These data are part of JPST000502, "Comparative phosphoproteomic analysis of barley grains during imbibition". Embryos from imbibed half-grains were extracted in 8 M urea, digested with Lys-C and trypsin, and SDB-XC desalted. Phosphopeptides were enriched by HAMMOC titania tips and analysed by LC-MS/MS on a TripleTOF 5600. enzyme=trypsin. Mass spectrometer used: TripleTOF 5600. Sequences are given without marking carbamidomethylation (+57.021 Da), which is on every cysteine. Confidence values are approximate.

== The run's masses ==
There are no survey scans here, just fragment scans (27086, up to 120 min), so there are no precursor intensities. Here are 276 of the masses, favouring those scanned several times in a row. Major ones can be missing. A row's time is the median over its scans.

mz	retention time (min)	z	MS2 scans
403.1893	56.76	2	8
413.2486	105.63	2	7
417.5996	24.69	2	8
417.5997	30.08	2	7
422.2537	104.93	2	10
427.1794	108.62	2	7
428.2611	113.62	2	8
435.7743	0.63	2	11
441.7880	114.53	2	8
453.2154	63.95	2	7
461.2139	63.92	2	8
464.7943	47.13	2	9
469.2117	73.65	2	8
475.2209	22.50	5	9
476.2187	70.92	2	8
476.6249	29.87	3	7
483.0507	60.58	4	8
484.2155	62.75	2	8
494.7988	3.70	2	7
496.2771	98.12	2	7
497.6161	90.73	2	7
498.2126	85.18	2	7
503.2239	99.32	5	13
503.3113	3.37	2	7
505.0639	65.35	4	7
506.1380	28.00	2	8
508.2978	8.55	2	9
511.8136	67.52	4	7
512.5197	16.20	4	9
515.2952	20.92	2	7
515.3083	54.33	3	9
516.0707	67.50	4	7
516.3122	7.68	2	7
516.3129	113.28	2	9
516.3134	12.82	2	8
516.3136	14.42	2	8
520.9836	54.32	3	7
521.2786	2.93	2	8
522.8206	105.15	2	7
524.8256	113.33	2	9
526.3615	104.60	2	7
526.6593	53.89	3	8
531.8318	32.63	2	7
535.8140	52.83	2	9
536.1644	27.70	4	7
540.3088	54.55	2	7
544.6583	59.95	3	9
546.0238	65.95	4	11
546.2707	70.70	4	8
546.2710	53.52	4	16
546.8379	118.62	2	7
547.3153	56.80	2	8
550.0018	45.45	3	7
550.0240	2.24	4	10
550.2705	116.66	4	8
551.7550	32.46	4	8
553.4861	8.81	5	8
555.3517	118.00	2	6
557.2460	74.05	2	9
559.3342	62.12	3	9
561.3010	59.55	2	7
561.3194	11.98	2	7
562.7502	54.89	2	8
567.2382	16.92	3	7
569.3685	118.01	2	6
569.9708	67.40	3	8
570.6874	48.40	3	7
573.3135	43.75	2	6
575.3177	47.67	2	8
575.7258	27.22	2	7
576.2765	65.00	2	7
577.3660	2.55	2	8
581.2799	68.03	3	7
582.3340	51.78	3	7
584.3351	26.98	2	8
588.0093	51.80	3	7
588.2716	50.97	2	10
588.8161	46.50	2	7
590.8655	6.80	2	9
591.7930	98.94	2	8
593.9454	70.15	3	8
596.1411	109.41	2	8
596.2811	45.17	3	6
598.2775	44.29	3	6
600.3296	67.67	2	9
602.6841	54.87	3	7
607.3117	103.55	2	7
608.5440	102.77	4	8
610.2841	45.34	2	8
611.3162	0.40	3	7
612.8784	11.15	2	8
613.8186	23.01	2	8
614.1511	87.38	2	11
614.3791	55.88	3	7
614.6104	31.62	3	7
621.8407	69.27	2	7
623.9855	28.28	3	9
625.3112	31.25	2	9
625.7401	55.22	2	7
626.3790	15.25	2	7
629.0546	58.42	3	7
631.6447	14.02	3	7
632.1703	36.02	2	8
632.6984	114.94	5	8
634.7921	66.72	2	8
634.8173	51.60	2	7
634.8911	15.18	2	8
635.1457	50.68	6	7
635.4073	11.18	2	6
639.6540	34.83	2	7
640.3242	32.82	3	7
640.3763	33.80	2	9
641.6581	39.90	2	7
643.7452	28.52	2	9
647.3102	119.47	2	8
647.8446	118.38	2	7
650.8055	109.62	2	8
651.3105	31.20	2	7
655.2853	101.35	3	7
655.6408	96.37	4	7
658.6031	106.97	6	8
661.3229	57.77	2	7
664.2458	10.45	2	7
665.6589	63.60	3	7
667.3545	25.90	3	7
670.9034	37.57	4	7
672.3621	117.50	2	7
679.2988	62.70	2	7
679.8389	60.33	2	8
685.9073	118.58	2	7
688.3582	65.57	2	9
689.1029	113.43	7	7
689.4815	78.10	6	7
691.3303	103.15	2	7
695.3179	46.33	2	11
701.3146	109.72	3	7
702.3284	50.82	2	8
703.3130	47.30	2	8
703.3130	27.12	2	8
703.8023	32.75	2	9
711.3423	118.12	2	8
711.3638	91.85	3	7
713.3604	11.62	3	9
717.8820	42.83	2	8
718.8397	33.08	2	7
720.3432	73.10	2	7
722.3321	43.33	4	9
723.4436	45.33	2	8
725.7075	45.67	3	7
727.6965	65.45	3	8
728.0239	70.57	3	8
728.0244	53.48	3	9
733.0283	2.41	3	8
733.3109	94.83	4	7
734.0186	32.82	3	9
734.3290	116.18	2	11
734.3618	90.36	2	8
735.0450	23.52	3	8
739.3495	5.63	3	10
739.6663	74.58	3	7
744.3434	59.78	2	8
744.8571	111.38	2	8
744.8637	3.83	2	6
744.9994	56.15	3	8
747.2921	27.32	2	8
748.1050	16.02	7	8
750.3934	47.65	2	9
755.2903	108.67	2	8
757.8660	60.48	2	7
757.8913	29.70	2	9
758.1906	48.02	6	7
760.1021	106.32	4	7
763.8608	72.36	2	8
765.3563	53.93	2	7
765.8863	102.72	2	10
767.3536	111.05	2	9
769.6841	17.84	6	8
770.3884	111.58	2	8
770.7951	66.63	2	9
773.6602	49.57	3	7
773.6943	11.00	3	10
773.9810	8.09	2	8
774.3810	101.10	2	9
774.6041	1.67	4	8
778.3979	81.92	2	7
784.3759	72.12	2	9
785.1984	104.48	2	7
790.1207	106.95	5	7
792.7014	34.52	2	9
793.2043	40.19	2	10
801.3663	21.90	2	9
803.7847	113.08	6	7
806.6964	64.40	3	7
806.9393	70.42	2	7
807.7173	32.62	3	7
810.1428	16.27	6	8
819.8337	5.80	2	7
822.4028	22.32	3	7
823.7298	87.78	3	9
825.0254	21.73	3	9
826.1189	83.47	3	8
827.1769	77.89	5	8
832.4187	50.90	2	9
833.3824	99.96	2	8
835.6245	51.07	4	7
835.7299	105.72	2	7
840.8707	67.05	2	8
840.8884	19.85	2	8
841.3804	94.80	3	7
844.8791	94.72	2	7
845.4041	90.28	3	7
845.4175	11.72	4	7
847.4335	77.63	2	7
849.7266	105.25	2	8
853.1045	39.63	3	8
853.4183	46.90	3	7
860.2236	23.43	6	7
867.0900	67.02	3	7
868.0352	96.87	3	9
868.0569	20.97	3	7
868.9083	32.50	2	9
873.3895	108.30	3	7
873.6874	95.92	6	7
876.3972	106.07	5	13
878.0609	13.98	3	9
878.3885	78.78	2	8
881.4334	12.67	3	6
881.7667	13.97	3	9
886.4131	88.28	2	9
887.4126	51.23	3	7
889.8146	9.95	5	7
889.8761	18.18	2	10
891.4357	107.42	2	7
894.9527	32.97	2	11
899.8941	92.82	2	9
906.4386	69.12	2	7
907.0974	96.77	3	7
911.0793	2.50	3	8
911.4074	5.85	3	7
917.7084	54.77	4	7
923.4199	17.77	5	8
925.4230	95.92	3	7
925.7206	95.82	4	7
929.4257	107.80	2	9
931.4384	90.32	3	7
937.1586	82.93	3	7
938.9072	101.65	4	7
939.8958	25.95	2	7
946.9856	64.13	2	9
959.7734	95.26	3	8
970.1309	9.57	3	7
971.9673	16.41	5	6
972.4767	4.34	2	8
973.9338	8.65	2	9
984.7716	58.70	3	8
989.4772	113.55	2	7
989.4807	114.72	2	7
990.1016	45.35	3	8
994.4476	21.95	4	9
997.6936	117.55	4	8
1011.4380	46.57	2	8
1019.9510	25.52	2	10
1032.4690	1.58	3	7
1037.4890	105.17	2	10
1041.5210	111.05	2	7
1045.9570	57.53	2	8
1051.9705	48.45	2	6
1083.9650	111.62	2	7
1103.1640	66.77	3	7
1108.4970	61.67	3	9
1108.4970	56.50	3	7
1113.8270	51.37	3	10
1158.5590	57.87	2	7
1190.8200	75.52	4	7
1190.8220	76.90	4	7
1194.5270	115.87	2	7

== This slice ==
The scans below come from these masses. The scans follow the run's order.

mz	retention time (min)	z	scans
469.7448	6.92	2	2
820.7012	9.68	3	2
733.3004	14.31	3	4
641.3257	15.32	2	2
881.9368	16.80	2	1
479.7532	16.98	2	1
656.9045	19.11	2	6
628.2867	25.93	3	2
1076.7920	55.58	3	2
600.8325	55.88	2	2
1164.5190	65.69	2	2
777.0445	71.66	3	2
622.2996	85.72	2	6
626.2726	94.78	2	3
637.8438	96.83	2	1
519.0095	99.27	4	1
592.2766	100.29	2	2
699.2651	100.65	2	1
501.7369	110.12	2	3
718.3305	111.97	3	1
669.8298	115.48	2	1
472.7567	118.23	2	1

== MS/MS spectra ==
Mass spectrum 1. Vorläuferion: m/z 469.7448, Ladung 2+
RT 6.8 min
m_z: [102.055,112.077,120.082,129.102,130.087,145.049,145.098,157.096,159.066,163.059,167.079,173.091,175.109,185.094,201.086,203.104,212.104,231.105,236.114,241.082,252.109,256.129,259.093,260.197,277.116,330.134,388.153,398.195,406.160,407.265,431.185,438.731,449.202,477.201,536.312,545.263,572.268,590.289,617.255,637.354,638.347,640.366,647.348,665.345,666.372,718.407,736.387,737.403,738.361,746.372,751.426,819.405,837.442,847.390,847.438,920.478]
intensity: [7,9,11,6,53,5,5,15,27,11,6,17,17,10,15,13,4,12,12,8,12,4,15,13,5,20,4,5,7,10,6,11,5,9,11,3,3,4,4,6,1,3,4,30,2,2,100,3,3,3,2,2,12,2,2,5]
What each peak is:
  260.197 y2+
  407.265 y3+
  536.312 y4+
  665.345 y5+
  736.387 y6+
  837.442 y7+
  203.104 b2+
  129.102 y1-H2O+
  130.087 y1-NH3+
  647.348 y5-H2O+
  185.094 b2-H2O+
  256.129 b3-H2O+
  175.109 a2+
  145.098 int TA-CO
  173.091 int TA
  201.086 int AE
  241.082 int EE-H2O
  259.093 int EE
  277.116 int EF
  388.153 int EEF-H2O
  406.160 int EEF
  477.201 int AEEF
  102.055 E immonium
  120.082 F immonium
Peptide: TTAEEFLK - 0.99

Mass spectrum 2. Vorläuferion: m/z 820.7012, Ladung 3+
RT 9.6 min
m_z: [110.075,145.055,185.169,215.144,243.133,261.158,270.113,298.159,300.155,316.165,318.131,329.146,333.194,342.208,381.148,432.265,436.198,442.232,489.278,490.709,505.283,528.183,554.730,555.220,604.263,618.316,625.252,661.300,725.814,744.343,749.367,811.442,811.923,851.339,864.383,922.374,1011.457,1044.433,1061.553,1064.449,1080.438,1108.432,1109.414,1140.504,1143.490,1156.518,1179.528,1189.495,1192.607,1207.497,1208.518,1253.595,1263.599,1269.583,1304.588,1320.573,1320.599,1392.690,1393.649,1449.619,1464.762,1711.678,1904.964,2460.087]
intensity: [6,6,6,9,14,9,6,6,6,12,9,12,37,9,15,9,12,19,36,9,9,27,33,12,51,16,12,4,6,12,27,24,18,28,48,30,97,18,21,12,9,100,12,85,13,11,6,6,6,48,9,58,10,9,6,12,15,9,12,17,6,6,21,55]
What each peak is:
  333.194 y2+
  432.265 y3+
  489.278 y4+
  618.316 y5+
  749.367 y6+
  864.383 y7+
  1011.457 y8+
  1140.504 y9+
  1253.595 y10+
  381.148 b4+
  528.183 b5+
  625.252 b6+
  851.339 b8+
  922.374 b9+
  1108.432 b11+
  554.730 b11++
  1207.497 b12+
  604.263 b12++
  1320.599 b13+
  1449.619 b14+
  1064.449 b20++
  316.165 y2-NH3+
  1044.433 b11-CH4SO+
  1189.495 b12-H2O+
  1080.438 a11+
  2460.087 p+
  243.133 int LE
Peptide: DGAHM[Oxidation]PPEAGEVLEFDMEGVWK - 0.99

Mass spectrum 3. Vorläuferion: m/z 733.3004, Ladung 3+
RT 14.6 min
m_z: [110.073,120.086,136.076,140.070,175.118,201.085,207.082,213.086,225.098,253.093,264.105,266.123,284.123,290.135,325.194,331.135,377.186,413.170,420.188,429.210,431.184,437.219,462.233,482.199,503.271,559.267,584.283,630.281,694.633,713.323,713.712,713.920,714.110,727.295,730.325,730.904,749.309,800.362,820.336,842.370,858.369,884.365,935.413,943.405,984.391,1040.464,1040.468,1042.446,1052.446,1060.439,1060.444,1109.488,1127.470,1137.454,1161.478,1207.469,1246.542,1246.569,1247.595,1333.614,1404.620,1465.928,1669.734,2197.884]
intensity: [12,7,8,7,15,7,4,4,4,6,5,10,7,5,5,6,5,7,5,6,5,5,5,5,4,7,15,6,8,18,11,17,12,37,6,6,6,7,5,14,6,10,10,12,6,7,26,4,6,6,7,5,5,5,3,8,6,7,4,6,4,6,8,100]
What each peak is:
  175.118 y1+
  437.219 y3+
  584.283 y4+
  713.323 y5+
  842.370 y6+
  943.405 y7+
  1040.468 y8+
  1207.469 y9+
  820.336 y13++
  884.365 y15++
  984.391 y17++
  431.184 b4+
  420.188 y3-NH3+
  1109.488 y9-H3PO4+
  1246.542 y10-H3PO4+
  1404.620 y12-H3PO4+
  1669.734 y15-H3PO4+
  935.413 y17-H3PO4++
  213.086 b2-H2O+
  284.123 b3-H2O+
  413.170 b4-H2O+
  749.309 b8-H2O+
  1060.444 b11-H3PO4+
  727.295 p-H2O+++
  2197.884 p+
  225.098 int SH
  266.123 int AGH
  110.073 H immonium
Peptide: ETAEAGHASHS[Phospho]PTEEFFDR - 0.98

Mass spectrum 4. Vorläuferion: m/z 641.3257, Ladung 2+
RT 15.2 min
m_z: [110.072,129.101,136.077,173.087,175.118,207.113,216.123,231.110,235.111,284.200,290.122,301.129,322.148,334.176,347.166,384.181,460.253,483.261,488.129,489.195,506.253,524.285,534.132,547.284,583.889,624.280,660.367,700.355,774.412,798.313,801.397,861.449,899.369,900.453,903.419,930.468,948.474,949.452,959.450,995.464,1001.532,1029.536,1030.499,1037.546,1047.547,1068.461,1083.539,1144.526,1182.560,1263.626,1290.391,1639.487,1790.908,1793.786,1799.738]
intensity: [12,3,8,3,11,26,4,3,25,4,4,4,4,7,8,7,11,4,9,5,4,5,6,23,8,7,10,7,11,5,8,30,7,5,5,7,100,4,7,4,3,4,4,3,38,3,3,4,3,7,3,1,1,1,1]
What each peak is:
  175.118 y1+
  347.166 y3+
  460.253 y4+
  547.284 y5+
  660.367 y6+
  774.412 y7+
  861.449 y8+
  948.474 y9+
  1047.547 y10+
  235.111 b2+
  334.176 b3+
  930.468 y9-H2O+
  1029.536 y10-H2O+
  207.113 a2+
  136.077 Y immonium
Peptide: AYVSSNLSLGDR - 0.99

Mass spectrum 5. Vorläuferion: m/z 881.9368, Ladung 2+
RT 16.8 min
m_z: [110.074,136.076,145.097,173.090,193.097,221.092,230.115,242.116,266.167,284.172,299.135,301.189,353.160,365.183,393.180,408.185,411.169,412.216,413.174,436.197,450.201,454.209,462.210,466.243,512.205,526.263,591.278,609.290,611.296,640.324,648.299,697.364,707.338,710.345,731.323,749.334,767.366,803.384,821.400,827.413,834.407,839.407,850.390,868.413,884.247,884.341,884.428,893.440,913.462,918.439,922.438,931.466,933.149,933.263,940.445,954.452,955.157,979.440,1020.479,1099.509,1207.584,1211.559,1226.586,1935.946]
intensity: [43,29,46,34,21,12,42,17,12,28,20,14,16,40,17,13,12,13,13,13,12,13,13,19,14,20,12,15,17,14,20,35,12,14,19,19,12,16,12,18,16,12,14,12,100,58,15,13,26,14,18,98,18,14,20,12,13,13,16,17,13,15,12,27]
What each peak is: no assignments
Peptide: unknown

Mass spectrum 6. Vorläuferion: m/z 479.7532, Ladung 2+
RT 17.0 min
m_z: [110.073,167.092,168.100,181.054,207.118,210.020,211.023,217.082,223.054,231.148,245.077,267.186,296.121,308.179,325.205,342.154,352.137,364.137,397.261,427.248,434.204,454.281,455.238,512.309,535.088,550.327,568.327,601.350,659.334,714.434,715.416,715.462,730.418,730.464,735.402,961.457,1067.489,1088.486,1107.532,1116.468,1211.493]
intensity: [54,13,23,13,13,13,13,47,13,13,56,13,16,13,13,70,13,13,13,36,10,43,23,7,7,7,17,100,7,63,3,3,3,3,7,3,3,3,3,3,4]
What each peak is:
  397.261 y3+
  454.281 y4+
  601.350 y5+
  714.434 y6+
  245.077 b2+
  217.082 a2+
  110.073 H immonium
Peptide: DELFGHLK - 0.90

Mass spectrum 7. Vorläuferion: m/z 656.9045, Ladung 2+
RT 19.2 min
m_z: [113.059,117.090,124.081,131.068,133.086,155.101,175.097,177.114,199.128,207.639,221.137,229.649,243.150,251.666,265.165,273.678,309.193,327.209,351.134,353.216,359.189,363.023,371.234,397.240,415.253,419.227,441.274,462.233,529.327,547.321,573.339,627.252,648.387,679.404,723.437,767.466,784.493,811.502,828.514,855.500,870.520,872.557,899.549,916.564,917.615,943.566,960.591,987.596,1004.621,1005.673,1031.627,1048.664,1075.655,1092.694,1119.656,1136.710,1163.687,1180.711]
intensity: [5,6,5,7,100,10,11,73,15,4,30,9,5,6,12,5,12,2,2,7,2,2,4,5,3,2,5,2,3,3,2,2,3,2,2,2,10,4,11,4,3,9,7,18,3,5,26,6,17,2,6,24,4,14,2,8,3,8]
What each peak is: no assignments
Peptide: no reliable match

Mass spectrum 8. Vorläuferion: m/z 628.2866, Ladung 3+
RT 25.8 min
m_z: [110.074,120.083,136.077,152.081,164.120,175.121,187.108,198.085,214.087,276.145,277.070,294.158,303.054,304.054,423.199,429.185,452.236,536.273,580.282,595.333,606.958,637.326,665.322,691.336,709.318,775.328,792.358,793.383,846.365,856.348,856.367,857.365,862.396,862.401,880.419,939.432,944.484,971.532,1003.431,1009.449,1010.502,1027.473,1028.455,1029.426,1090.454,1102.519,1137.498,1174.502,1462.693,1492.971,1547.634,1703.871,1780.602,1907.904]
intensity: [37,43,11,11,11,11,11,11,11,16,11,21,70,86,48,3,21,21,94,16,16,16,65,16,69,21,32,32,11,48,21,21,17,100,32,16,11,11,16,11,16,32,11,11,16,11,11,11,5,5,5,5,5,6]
What each peak is:
  175.121 y1+
  580.282 y5+
  709.318 y6+
  856.367 y7+
  1003.431 y8+
  1090.454 y9+
  294.158 b3+
  423.199 b4+
  536.273 b5+
  665.322 b6+
  793.383 b7+
  880.419 b8+
  1027.473 b9+
  1174.502 b10+
  792.358 y7-CH4SO+
  939.432 y8-CH4SO+
  276.145 b3-H2O+
  862.401 b8-H2O+
  846.365 b15-NH3++
  637.326 a6+
  110.074 H immonium
  120.083 F immonium
  136.077 Y immonium
  857.365 y7+ iso1
Peptide: HGVELEQSFM[Oxidation]EGAYNR - 0.99

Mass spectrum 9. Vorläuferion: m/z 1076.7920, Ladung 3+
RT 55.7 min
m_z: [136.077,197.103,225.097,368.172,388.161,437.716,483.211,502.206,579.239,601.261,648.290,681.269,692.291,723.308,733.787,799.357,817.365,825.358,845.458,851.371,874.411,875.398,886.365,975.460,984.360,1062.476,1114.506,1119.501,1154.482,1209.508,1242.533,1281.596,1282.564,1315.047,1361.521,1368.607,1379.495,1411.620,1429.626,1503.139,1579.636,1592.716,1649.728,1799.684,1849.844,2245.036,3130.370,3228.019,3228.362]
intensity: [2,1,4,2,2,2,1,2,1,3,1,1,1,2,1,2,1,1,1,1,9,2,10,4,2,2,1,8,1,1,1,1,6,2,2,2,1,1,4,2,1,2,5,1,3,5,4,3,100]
What each peak is:
  874.411 y7+
  975.460 y8+
  1062.476 y9+
  1119.501 y10+
  1282.564 y11+
  1429.626 y12+
  1592.716 y13+
  1649.728 y14+
  825.358 y14++
  1849.844 y16+
  2245.036 y20+
  225.097 b2+
  388.161 b3+
  502.206 b5+
  601.261 b6+
  984.360 b9+
  733.787 b14++
  1579.636 b15+
  1411.620 y12-H2O+
  1114.506 y20-NH3++
  886.365 b9-H3PO4+
  1361.521 b13-H2O+
  681.269 b13-H2O++
  1368.607 b14-H3PO4+
  851.371 b17-H3PO4++
  197.103 a2+
  3228.362 p+
  136.077 Y immonium
Peptide: SHYGGVSES[Phospho]PPSNSIGYFYGSTPENHSYK - 0.65 / SHYGGVS[Phospho]ESPPSNSIGYFYGSTPENHSYK - 0.30

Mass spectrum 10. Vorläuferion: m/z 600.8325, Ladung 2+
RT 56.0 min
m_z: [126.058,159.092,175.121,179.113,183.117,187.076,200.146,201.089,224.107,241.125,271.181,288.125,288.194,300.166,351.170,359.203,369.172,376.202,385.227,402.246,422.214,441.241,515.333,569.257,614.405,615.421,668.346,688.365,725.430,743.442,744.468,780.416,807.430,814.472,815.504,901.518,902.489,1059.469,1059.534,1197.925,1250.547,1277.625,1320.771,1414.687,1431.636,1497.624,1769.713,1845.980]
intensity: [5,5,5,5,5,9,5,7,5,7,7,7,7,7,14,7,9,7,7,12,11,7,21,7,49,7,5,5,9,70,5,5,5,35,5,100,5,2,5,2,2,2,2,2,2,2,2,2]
What each peak is:
  175.121 y1+
  402.246 y3+
  515.333 y4+
  614.405 y5+
  743.442 y6+
  814.472 y7+
  901.518 y8+
  187.076 b2+
  271.181 y2-NH3+
  385.227 y3-NH3+
  725.430 y6-H2O+
  369.172 b4-H2O+
  569.257 b6-H2O+
  201.089 int AE
Peptide: EGISAEVINLR - 0.99

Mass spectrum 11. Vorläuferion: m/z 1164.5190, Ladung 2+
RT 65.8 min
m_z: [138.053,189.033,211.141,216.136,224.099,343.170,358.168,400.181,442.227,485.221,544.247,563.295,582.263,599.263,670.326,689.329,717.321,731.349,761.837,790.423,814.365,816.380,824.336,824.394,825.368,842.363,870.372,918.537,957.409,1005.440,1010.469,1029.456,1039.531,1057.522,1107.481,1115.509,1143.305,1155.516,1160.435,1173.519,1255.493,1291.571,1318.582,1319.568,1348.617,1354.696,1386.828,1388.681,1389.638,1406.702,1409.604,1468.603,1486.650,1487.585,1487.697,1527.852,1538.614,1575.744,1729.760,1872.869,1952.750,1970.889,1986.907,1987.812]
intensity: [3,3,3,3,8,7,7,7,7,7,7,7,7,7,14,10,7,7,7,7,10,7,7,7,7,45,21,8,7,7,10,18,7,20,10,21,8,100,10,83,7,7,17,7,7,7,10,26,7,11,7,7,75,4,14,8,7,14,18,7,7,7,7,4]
What each peak is:
  870.372 y8+
  957.409 y9+
  1155.516 y11+
  1318.582 y12+
  1486.650 y14+
  1729.760 y16+
  1970.889 y19+
  1029.456 y20++
  358.168 b4+
  842.363 b9+
  1010.469 b11+
  1173.519 b12+
  1057.522 y11-H3PO4+
  1388.681 y14-H3PO4+
  816.380 y16-H3PO4++
  1872.869 y19-H3PO4+
  582.263 b7-NH3+
  825.368 b9-NH3+
  1986.907 b21-H3PO4+
Peptide: AQASPSGGWPAYPTSPAAYGS[Phospho]PK - 0.90

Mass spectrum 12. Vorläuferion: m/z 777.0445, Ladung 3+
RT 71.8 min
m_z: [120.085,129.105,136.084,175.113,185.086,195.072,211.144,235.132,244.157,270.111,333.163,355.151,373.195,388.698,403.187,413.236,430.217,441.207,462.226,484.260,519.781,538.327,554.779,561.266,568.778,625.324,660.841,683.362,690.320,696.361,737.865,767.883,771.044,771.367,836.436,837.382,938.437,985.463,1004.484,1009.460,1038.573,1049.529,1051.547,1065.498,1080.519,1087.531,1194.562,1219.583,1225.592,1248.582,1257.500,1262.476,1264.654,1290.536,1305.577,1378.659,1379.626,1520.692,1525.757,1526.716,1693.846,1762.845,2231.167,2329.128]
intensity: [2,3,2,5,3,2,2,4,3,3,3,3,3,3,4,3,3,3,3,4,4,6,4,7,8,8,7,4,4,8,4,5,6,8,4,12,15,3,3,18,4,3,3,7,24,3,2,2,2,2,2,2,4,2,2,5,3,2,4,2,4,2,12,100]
What each peak is:
  561.266 y5+
  690.320 y6+
  837.382 y7+
  938.437 y8+
  1009.460 y9+
  1080.519 y10+
  1264.654 y12+
  1378.659 y13+
  1525.757 y14+
  1693.846 y16+
  1065.498 b9+
  568.778 b10++
  625.324 b11++
  660.841 b12++
  696.361 b13++
  985.463 b18++
  1762.845 y17-H3PO4+
  538.327 b5-H3PO4+
  484.260 b9-H3PO4++
  1038.573 b10-H3PO4+
  519.781 b10-H3PO4++
  737.865 b14-H2O++
  771.044 p-H2O+++
  771.367 p-NH3+++
  2329.128 p+
Peptide: VRGRS[Phospho]PAFNALAATFENSNAR - 0.99

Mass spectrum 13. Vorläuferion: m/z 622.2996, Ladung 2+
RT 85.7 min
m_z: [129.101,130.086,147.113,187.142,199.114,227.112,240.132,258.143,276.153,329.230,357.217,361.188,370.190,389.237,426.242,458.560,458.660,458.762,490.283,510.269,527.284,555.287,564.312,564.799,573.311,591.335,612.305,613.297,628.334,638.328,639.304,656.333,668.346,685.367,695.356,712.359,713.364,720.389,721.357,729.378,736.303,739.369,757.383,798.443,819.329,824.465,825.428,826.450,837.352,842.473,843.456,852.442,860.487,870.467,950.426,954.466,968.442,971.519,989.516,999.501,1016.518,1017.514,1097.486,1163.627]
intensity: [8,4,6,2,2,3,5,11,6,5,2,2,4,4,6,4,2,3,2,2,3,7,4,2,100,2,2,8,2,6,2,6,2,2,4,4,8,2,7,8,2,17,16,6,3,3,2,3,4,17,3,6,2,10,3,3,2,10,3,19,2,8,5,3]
What each peak is:
  147.113 y1+
  276.153 y2+
  389.237 y3+
  490.283 y4+
  591.335 y5+
  720.389 y6+
  968.442 b8+
  1097.486 b9+
  129.101 y1-H2O+
  130.086 y1-NH3+
  258.143 y2-H2O+
  989.516 y9-H3PO4+
  227.112 b2-NH3+
  426.242 b4-H3PO4+
  555.287 b5-H3PO4+
  656.333 b6-H3PO4+
  736.303 b6-H2O+
  757.383 b7-H3PO4+
  837.352 b7-H2O+
  870.467 b8-H3PO4+
  950.426 b8-H2O+
  999.501 b9-H3PO4+
  329.230 a3+
  573.311 p-H3PO4++
  613.297 p-H2O++
Peptide: RSIS[Phospho]ETTLEK - 0.95 / RS[Phospho]ISETTLEK - 0.05

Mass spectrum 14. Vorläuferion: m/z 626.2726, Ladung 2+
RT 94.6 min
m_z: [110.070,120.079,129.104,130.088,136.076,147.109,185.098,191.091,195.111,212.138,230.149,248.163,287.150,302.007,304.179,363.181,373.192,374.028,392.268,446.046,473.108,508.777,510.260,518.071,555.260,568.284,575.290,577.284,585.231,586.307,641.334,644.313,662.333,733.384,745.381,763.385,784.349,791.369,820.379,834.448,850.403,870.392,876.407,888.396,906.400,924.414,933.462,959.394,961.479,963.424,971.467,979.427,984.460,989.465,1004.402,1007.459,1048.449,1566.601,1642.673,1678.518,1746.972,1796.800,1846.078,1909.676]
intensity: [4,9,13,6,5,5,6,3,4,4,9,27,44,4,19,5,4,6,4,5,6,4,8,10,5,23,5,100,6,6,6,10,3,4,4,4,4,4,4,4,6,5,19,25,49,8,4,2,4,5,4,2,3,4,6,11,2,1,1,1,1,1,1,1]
What each peak is:
  248.163 y2+
  363.181 y3+
  510.260 y4+
  304.179 b2+
  575.290 b5+
  1004.402 b8+
  129.104 y1-H2O+
  130.088 y1-NH3+
  230.149 y2-H2O+
  850.403 y8-H3PO4+
  287.150 b2-NH3+
  644.313 b6-H3PO4+
  906.400 b8-H3PO4+
  1007.459 b9-H3PO4+
  577.284 p-H3PO4++
  120.079 F immonium
Peptide: FRPSSS[Phospho]FDTK - 0.80 / FRPS[Phospho]SSFDTK - 0.10 / FRPSS[Phospho]SFDTK - 0.10

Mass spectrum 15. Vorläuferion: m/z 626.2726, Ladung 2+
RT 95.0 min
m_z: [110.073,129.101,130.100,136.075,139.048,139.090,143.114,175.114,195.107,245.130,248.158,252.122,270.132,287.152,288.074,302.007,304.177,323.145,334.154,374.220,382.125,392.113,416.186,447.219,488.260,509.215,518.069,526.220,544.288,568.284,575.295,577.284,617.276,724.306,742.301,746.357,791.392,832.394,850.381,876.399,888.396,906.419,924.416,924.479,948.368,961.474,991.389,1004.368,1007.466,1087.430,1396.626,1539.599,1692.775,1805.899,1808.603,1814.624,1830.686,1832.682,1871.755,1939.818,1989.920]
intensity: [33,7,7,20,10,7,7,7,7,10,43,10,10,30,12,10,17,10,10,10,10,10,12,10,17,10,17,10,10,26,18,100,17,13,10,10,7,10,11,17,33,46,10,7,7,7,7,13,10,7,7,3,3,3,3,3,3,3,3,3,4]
What each peak is:
  248.158 y2+
  948.368 y8+
  304.177 b2+
  488.260 b4+
  575.295 b5+
  742.301 b6+
  1004.368 b8+
  129.101 y1-H2O+
  850.381 y8-H3PO4+
  287.152 b2-NH3+
  791.392 b7-H3PO4+
  906.419 b8-H3PO4+
  1007.466 b9-H3PO4+
  1087.430 b9-H2O+
  577.284 p-H3PO4++
  617.276 p-H2O++
Peptide: FRPSSS[Phospho]FDTK - 0.85 / FRPSS[Phospho]SFDTK - 0.15

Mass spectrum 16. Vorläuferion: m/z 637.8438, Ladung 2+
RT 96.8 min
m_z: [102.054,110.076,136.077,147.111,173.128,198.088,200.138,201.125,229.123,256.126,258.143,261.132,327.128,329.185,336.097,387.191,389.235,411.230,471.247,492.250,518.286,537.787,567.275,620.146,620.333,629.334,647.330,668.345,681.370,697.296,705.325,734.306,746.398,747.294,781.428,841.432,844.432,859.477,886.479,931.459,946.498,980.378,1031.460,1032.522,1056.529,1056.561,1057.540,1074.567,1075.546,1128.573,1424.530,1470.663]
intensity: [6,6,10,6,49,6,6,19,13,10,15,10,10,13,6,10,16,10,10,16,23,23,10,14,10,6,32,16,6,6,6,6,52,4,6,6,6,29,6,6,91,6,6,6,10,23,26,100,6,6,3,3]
What each peak is:
  147.111 y1+
  389.235 y3+
  518.286 y4+
  647.330 y5+
  746.398 y6+
  859.477 y7+
  946.498 y8+
  1074.567 y9+
  537.787 y9++
  201.125 b2+
  329.185 b3+
  1128.573 b10+
  258.143 y2-H2O+
  1056.561 y9-H2O+
  1057.540 y9-NH3+
  173.128 a2+
  629.334 p-NH3++
  471.247 int LVEE
  102.054 E immonium
Peptide: TVQSLVEELEK - 0.99

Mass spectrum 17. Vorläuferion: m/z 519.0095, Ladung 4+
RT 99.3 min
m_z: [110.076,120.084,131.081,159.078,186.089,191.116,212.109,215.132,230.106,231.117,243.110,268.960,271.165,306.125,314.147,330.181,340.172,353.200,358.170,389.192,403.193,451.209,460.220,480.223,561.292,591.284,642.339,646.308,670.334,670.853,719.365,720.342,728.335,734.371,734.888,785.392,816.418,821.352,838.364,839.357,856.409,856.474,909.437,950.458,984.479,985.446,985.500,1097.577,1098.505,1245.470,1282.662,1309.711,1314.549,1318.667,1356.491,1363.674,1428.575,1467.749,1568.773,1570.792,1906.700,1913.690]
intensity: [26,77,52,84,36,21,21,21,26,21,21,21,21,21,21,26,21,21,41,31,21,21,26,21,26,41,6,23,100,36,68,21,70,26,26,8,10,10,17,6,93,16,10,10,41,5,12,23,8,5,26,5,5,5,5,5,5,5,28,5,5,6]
What each peak is:
  561.292 y4+
  719.365 y6+
  984.479 y8+
  1097.577 y9+
  1282.662 y11+
  670.334 y12++
  1467.749 y14+
  734.371 y14++
  1568.773 y15+
  159.078 b2+
  358.170 b5+
  131.081 a2+
  186.089 int GAG
  243.110 int GGQ
  314.147 int AGGQ
Peptide: SAAGAFTGAGGQLQHGTEERK - 0.99

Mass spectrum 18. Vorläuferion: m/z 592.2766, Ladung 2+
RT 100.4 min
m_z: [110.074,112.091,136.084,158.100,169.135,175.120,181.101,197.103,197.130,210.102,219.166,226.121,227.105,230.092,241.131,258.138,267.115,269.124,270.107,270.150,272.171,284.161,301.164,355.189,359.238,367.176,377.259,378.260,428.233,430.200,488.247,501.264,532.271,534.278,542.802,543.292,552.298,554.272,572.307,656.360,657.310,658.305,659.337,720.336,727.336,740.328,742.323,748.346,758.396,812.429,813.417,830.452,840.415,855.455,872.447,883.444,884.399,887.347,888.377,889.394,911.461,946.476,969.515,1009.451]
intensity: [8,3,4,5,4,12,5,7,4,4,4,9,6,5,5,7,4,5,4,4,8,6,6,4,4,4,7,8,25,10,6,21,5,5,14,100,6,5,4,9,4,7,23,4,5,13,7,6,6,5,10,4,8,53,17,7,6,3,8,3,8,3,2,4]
What each peak is:
  175.120 y1+
  359.238 y3+
  301.164 b3+
  430.200 b4+
  543.292 b5+
  658.305 b6+
  1009.451 b9+
  656.360 y6-H3PO4+
  872.447 y8-H3PO4+
  197.103 b2-NH3+
  727.336 b7-H3PO4+
  840.415 b8-H3PO4+
  911.461 b9-H3PO4+
Peptide: GRSELDS[Phospho]LAR - 0.99

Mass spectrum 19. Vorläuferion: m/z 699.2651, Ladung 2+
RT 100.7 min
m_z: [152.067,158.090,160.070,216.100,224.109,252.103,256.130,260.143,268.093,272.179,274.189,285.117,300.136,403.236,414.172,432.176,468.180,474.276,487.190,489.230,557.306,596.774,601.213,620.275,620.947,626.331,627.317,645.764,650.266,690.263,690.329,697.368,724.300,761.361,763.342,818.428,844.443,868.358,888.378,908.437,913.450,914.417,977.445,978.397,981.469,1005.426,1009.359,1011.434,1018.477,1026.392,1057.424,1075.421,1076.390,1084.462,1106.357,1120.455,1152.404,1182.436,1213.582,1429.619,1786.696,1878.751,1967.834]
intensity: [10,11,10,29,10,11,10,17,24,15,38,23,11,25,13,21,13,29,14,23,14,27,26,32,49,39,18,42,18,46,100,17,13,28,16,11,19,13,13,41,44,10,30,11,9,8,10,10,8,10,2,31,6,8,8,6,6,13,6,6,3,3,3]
What each peak is:
  274.189 y2+
  403.236 y3+
  868.358 y7+
  1182.436 y9+
  216.100 b2+
  601.213 b5+
  158.090 y1-NH3+
  620.275 y5-NH3+
  1084.462 y9-H3PO4+
  285.117 b3-H3PO4+
  1026.392 b9-H3PO4+
  1106.357 b9-H2O+
  650.266 p-H3PO4++
  690.263 p-H2O++
Peptide: SQS[Phospho]FACM[Oxidation]SEVR - 0.99

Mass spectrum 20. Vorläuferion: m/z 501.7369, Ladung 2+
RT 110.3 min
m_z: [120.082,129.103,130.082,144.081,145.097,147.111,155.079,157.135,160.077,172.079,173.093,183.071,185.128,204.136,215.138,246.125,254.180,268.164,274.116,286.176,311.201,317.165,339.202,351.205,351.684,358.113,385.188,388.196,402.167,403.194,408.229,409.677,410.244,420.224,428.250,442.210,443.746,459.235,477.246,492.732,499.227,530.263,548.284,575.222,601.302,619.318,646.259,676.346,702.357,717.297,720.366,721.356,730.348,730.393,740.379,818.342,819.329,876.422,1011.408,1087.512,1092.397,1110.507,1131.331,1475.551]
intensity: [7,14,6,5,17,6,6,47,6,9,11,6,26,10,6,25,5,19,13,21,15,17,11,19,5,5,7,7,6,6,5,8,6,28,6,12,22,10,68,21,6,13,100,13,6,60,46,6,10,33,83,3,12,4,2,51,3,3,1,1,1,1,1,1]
What each peak is:
  147.111 y1+
  204.136 y2+
  351.205 y3+
  575.222 y5+
  646.259 y6+
  717.297 y7+
  818.342 y8+
  409.677 y8++
  185.128 b2+
  286.176 b3+
  428.250 b5+
  129.103 y1-H2O+
  420.224 y4-H3PO4+
  477.246 y5-H3PO4+
  548.284 y6-H3PO4+
  619.318 y7-H3PO4+
  720.366 y8-H3PO4+
  268.164 b3-H2O+
  339.202 b4-H2O+
  410.244 b5-H2O+
  157.135 a2+
  492.732 p-H2O++
  145.097 int TA-CO
  173.093 int TA
  215.138 int LT
  120.082 F immonium
Peptide: ALTAAGS[Phospho]FGK - 0.99

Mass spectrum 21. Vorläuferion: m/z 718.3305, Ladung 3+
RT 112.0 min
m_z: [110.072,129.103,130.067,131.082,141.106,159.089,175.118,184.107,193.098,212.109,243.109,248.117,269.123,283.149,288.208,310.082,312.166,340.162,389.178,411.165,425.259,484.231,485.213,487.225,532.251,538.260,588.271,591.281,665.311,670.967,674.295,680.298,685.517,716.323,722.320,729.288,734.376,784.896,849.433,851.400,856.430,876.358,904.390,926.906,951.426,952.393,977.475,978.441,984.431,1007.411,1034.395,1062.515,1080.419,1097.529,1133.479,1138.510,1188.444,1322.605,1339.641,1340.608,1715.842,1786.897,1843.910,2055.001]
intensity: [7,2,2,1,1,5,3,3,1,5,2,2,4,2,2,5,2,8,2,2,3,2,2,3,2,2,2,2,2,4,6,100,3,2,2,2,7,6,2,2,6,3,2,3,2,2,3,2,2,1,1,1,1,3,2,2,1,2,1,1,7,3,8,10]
What each peak is:
  856.430 y7+
  734.376 y14++
  784.896 y15++
  1715.842 y16+
  1786.897 y17+
  1843.910 y18+
  310.082 b3+
  129.103 y1-H2O+
  484.231 y8-NH3++
  849.433 y16-H2O++
  269.123 b4-H3PO4+
  340.162 b5-H3PO4+
  487.225 b6-H3PO4+
  588.271 b7-H3PO4+
  243.109 int GGQ
  110.072 H immonium
Peptide: S[Phospho]AAGAFTGAGGQLQHGTEERK - 0.90

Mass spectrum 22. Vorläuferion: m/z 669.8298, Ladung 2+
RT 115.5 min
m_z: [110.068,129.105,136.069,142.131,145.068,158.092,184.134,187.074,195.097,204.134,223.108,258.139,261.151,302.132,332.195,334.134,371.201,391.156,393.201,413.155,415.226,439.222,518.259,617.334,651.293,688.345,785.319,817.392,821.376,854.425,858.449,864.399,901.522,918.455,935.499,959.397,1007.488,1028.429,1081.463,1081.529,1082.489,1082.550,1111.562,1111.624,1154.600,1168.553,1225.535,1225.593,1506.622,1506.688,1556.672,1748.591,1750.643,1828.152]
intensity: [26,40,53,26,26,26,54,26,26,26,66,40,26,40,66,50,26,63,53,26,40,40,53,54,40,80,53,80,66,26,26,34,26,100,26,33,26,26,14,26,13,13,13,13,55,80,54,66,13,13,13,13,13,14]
What each peak is:
  261.151 y2+
  332.195 y3+
  518.259 y5+
  617.334 y6+
  817.392 y8+
  918.455 y9+
  1081.529 y10+
  1168.553 y11+
  1225.593 y12+
  651.293 b6+
  1007.488 b10+
Peptide: LGSYTEAVADANK - 0.99

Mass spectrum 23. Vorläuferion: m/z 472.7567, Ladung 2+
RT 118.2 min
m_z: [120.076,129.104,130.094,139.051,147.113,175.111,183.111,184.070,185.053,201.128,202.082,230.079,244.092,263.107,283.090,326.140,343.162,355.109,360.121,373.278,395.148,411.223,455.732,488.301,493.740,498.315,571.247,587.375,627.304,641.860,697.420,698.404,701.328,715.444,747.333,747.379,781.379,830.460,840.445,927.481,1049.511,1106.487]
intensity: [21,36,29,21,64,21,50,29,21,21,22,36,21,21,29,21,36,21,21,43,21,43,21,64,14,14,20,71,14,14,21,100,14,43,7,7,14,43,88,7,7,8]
What each peak is:
  147.113 y1+
  373.278 y3+
  488.301 y4+
  587.375 y5+
  715.444 y6+
  830.460 y7+
  230.079 b2+
  129.104 y1-H2O+
  697.420 y6-H2O+
  698.404 y6-NH3+
  781.379 b7-NH3+
  202.082 a2+
  244.092 int DQ
  343.162 int DQV
Peptide: NDQVDLLK - 0.98

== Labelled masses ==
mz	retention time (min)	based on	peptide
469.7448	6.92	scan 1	TTAEEFLK
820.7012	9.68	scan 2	DGAHM[Oxidation]PPEAGEVLEFDMEGVWK
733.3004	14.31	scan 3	ETAEAGHASHS[Phospho]PTEEFFDR
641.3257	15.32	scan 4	AYVSSNLSLGDR
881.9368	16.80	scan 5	unknown
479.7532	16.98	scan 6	DELFGHLK
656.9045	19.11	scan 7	unknown
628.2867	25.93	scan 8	HGVELEQSFM[Oxidation]EGAYNR
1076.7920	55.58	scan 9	SHYGGVSES[Phospho]PPSNSIGYFYGSTPENHSYK (site uncertain)
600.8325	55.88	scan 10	EGISAEVINLR
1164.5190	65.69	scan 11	AQASPSGGWPAYPTSPAAYGS[Phospho]PK
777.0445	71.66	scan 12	VRGRS[Phospho]PAFNALAATFENSNAR
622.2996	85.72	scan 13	RSIS[Phospho]ETTLEK (site uncertain)
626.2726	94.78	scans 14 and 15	FRPSSS[Phospho]FDTK (site uncertain)
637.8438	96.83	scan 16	TVQSLVEELEK
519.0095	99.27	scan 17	SAAGAFTGAGGQLQHGTEERK
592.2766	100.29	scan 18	GRSELDS[Phospho]LAR
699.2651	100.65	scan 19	SQS[Phospho]FACM[Oxidation]SEVR
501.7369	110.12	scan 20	ALTAAGS[Phospho]FGK
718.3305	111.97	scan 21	S[Phospho]AAGAFTGAGGQLQHGTEERK
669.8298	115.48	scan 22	LGSYTEAVADANK
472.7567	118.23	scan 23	NDQVDLLK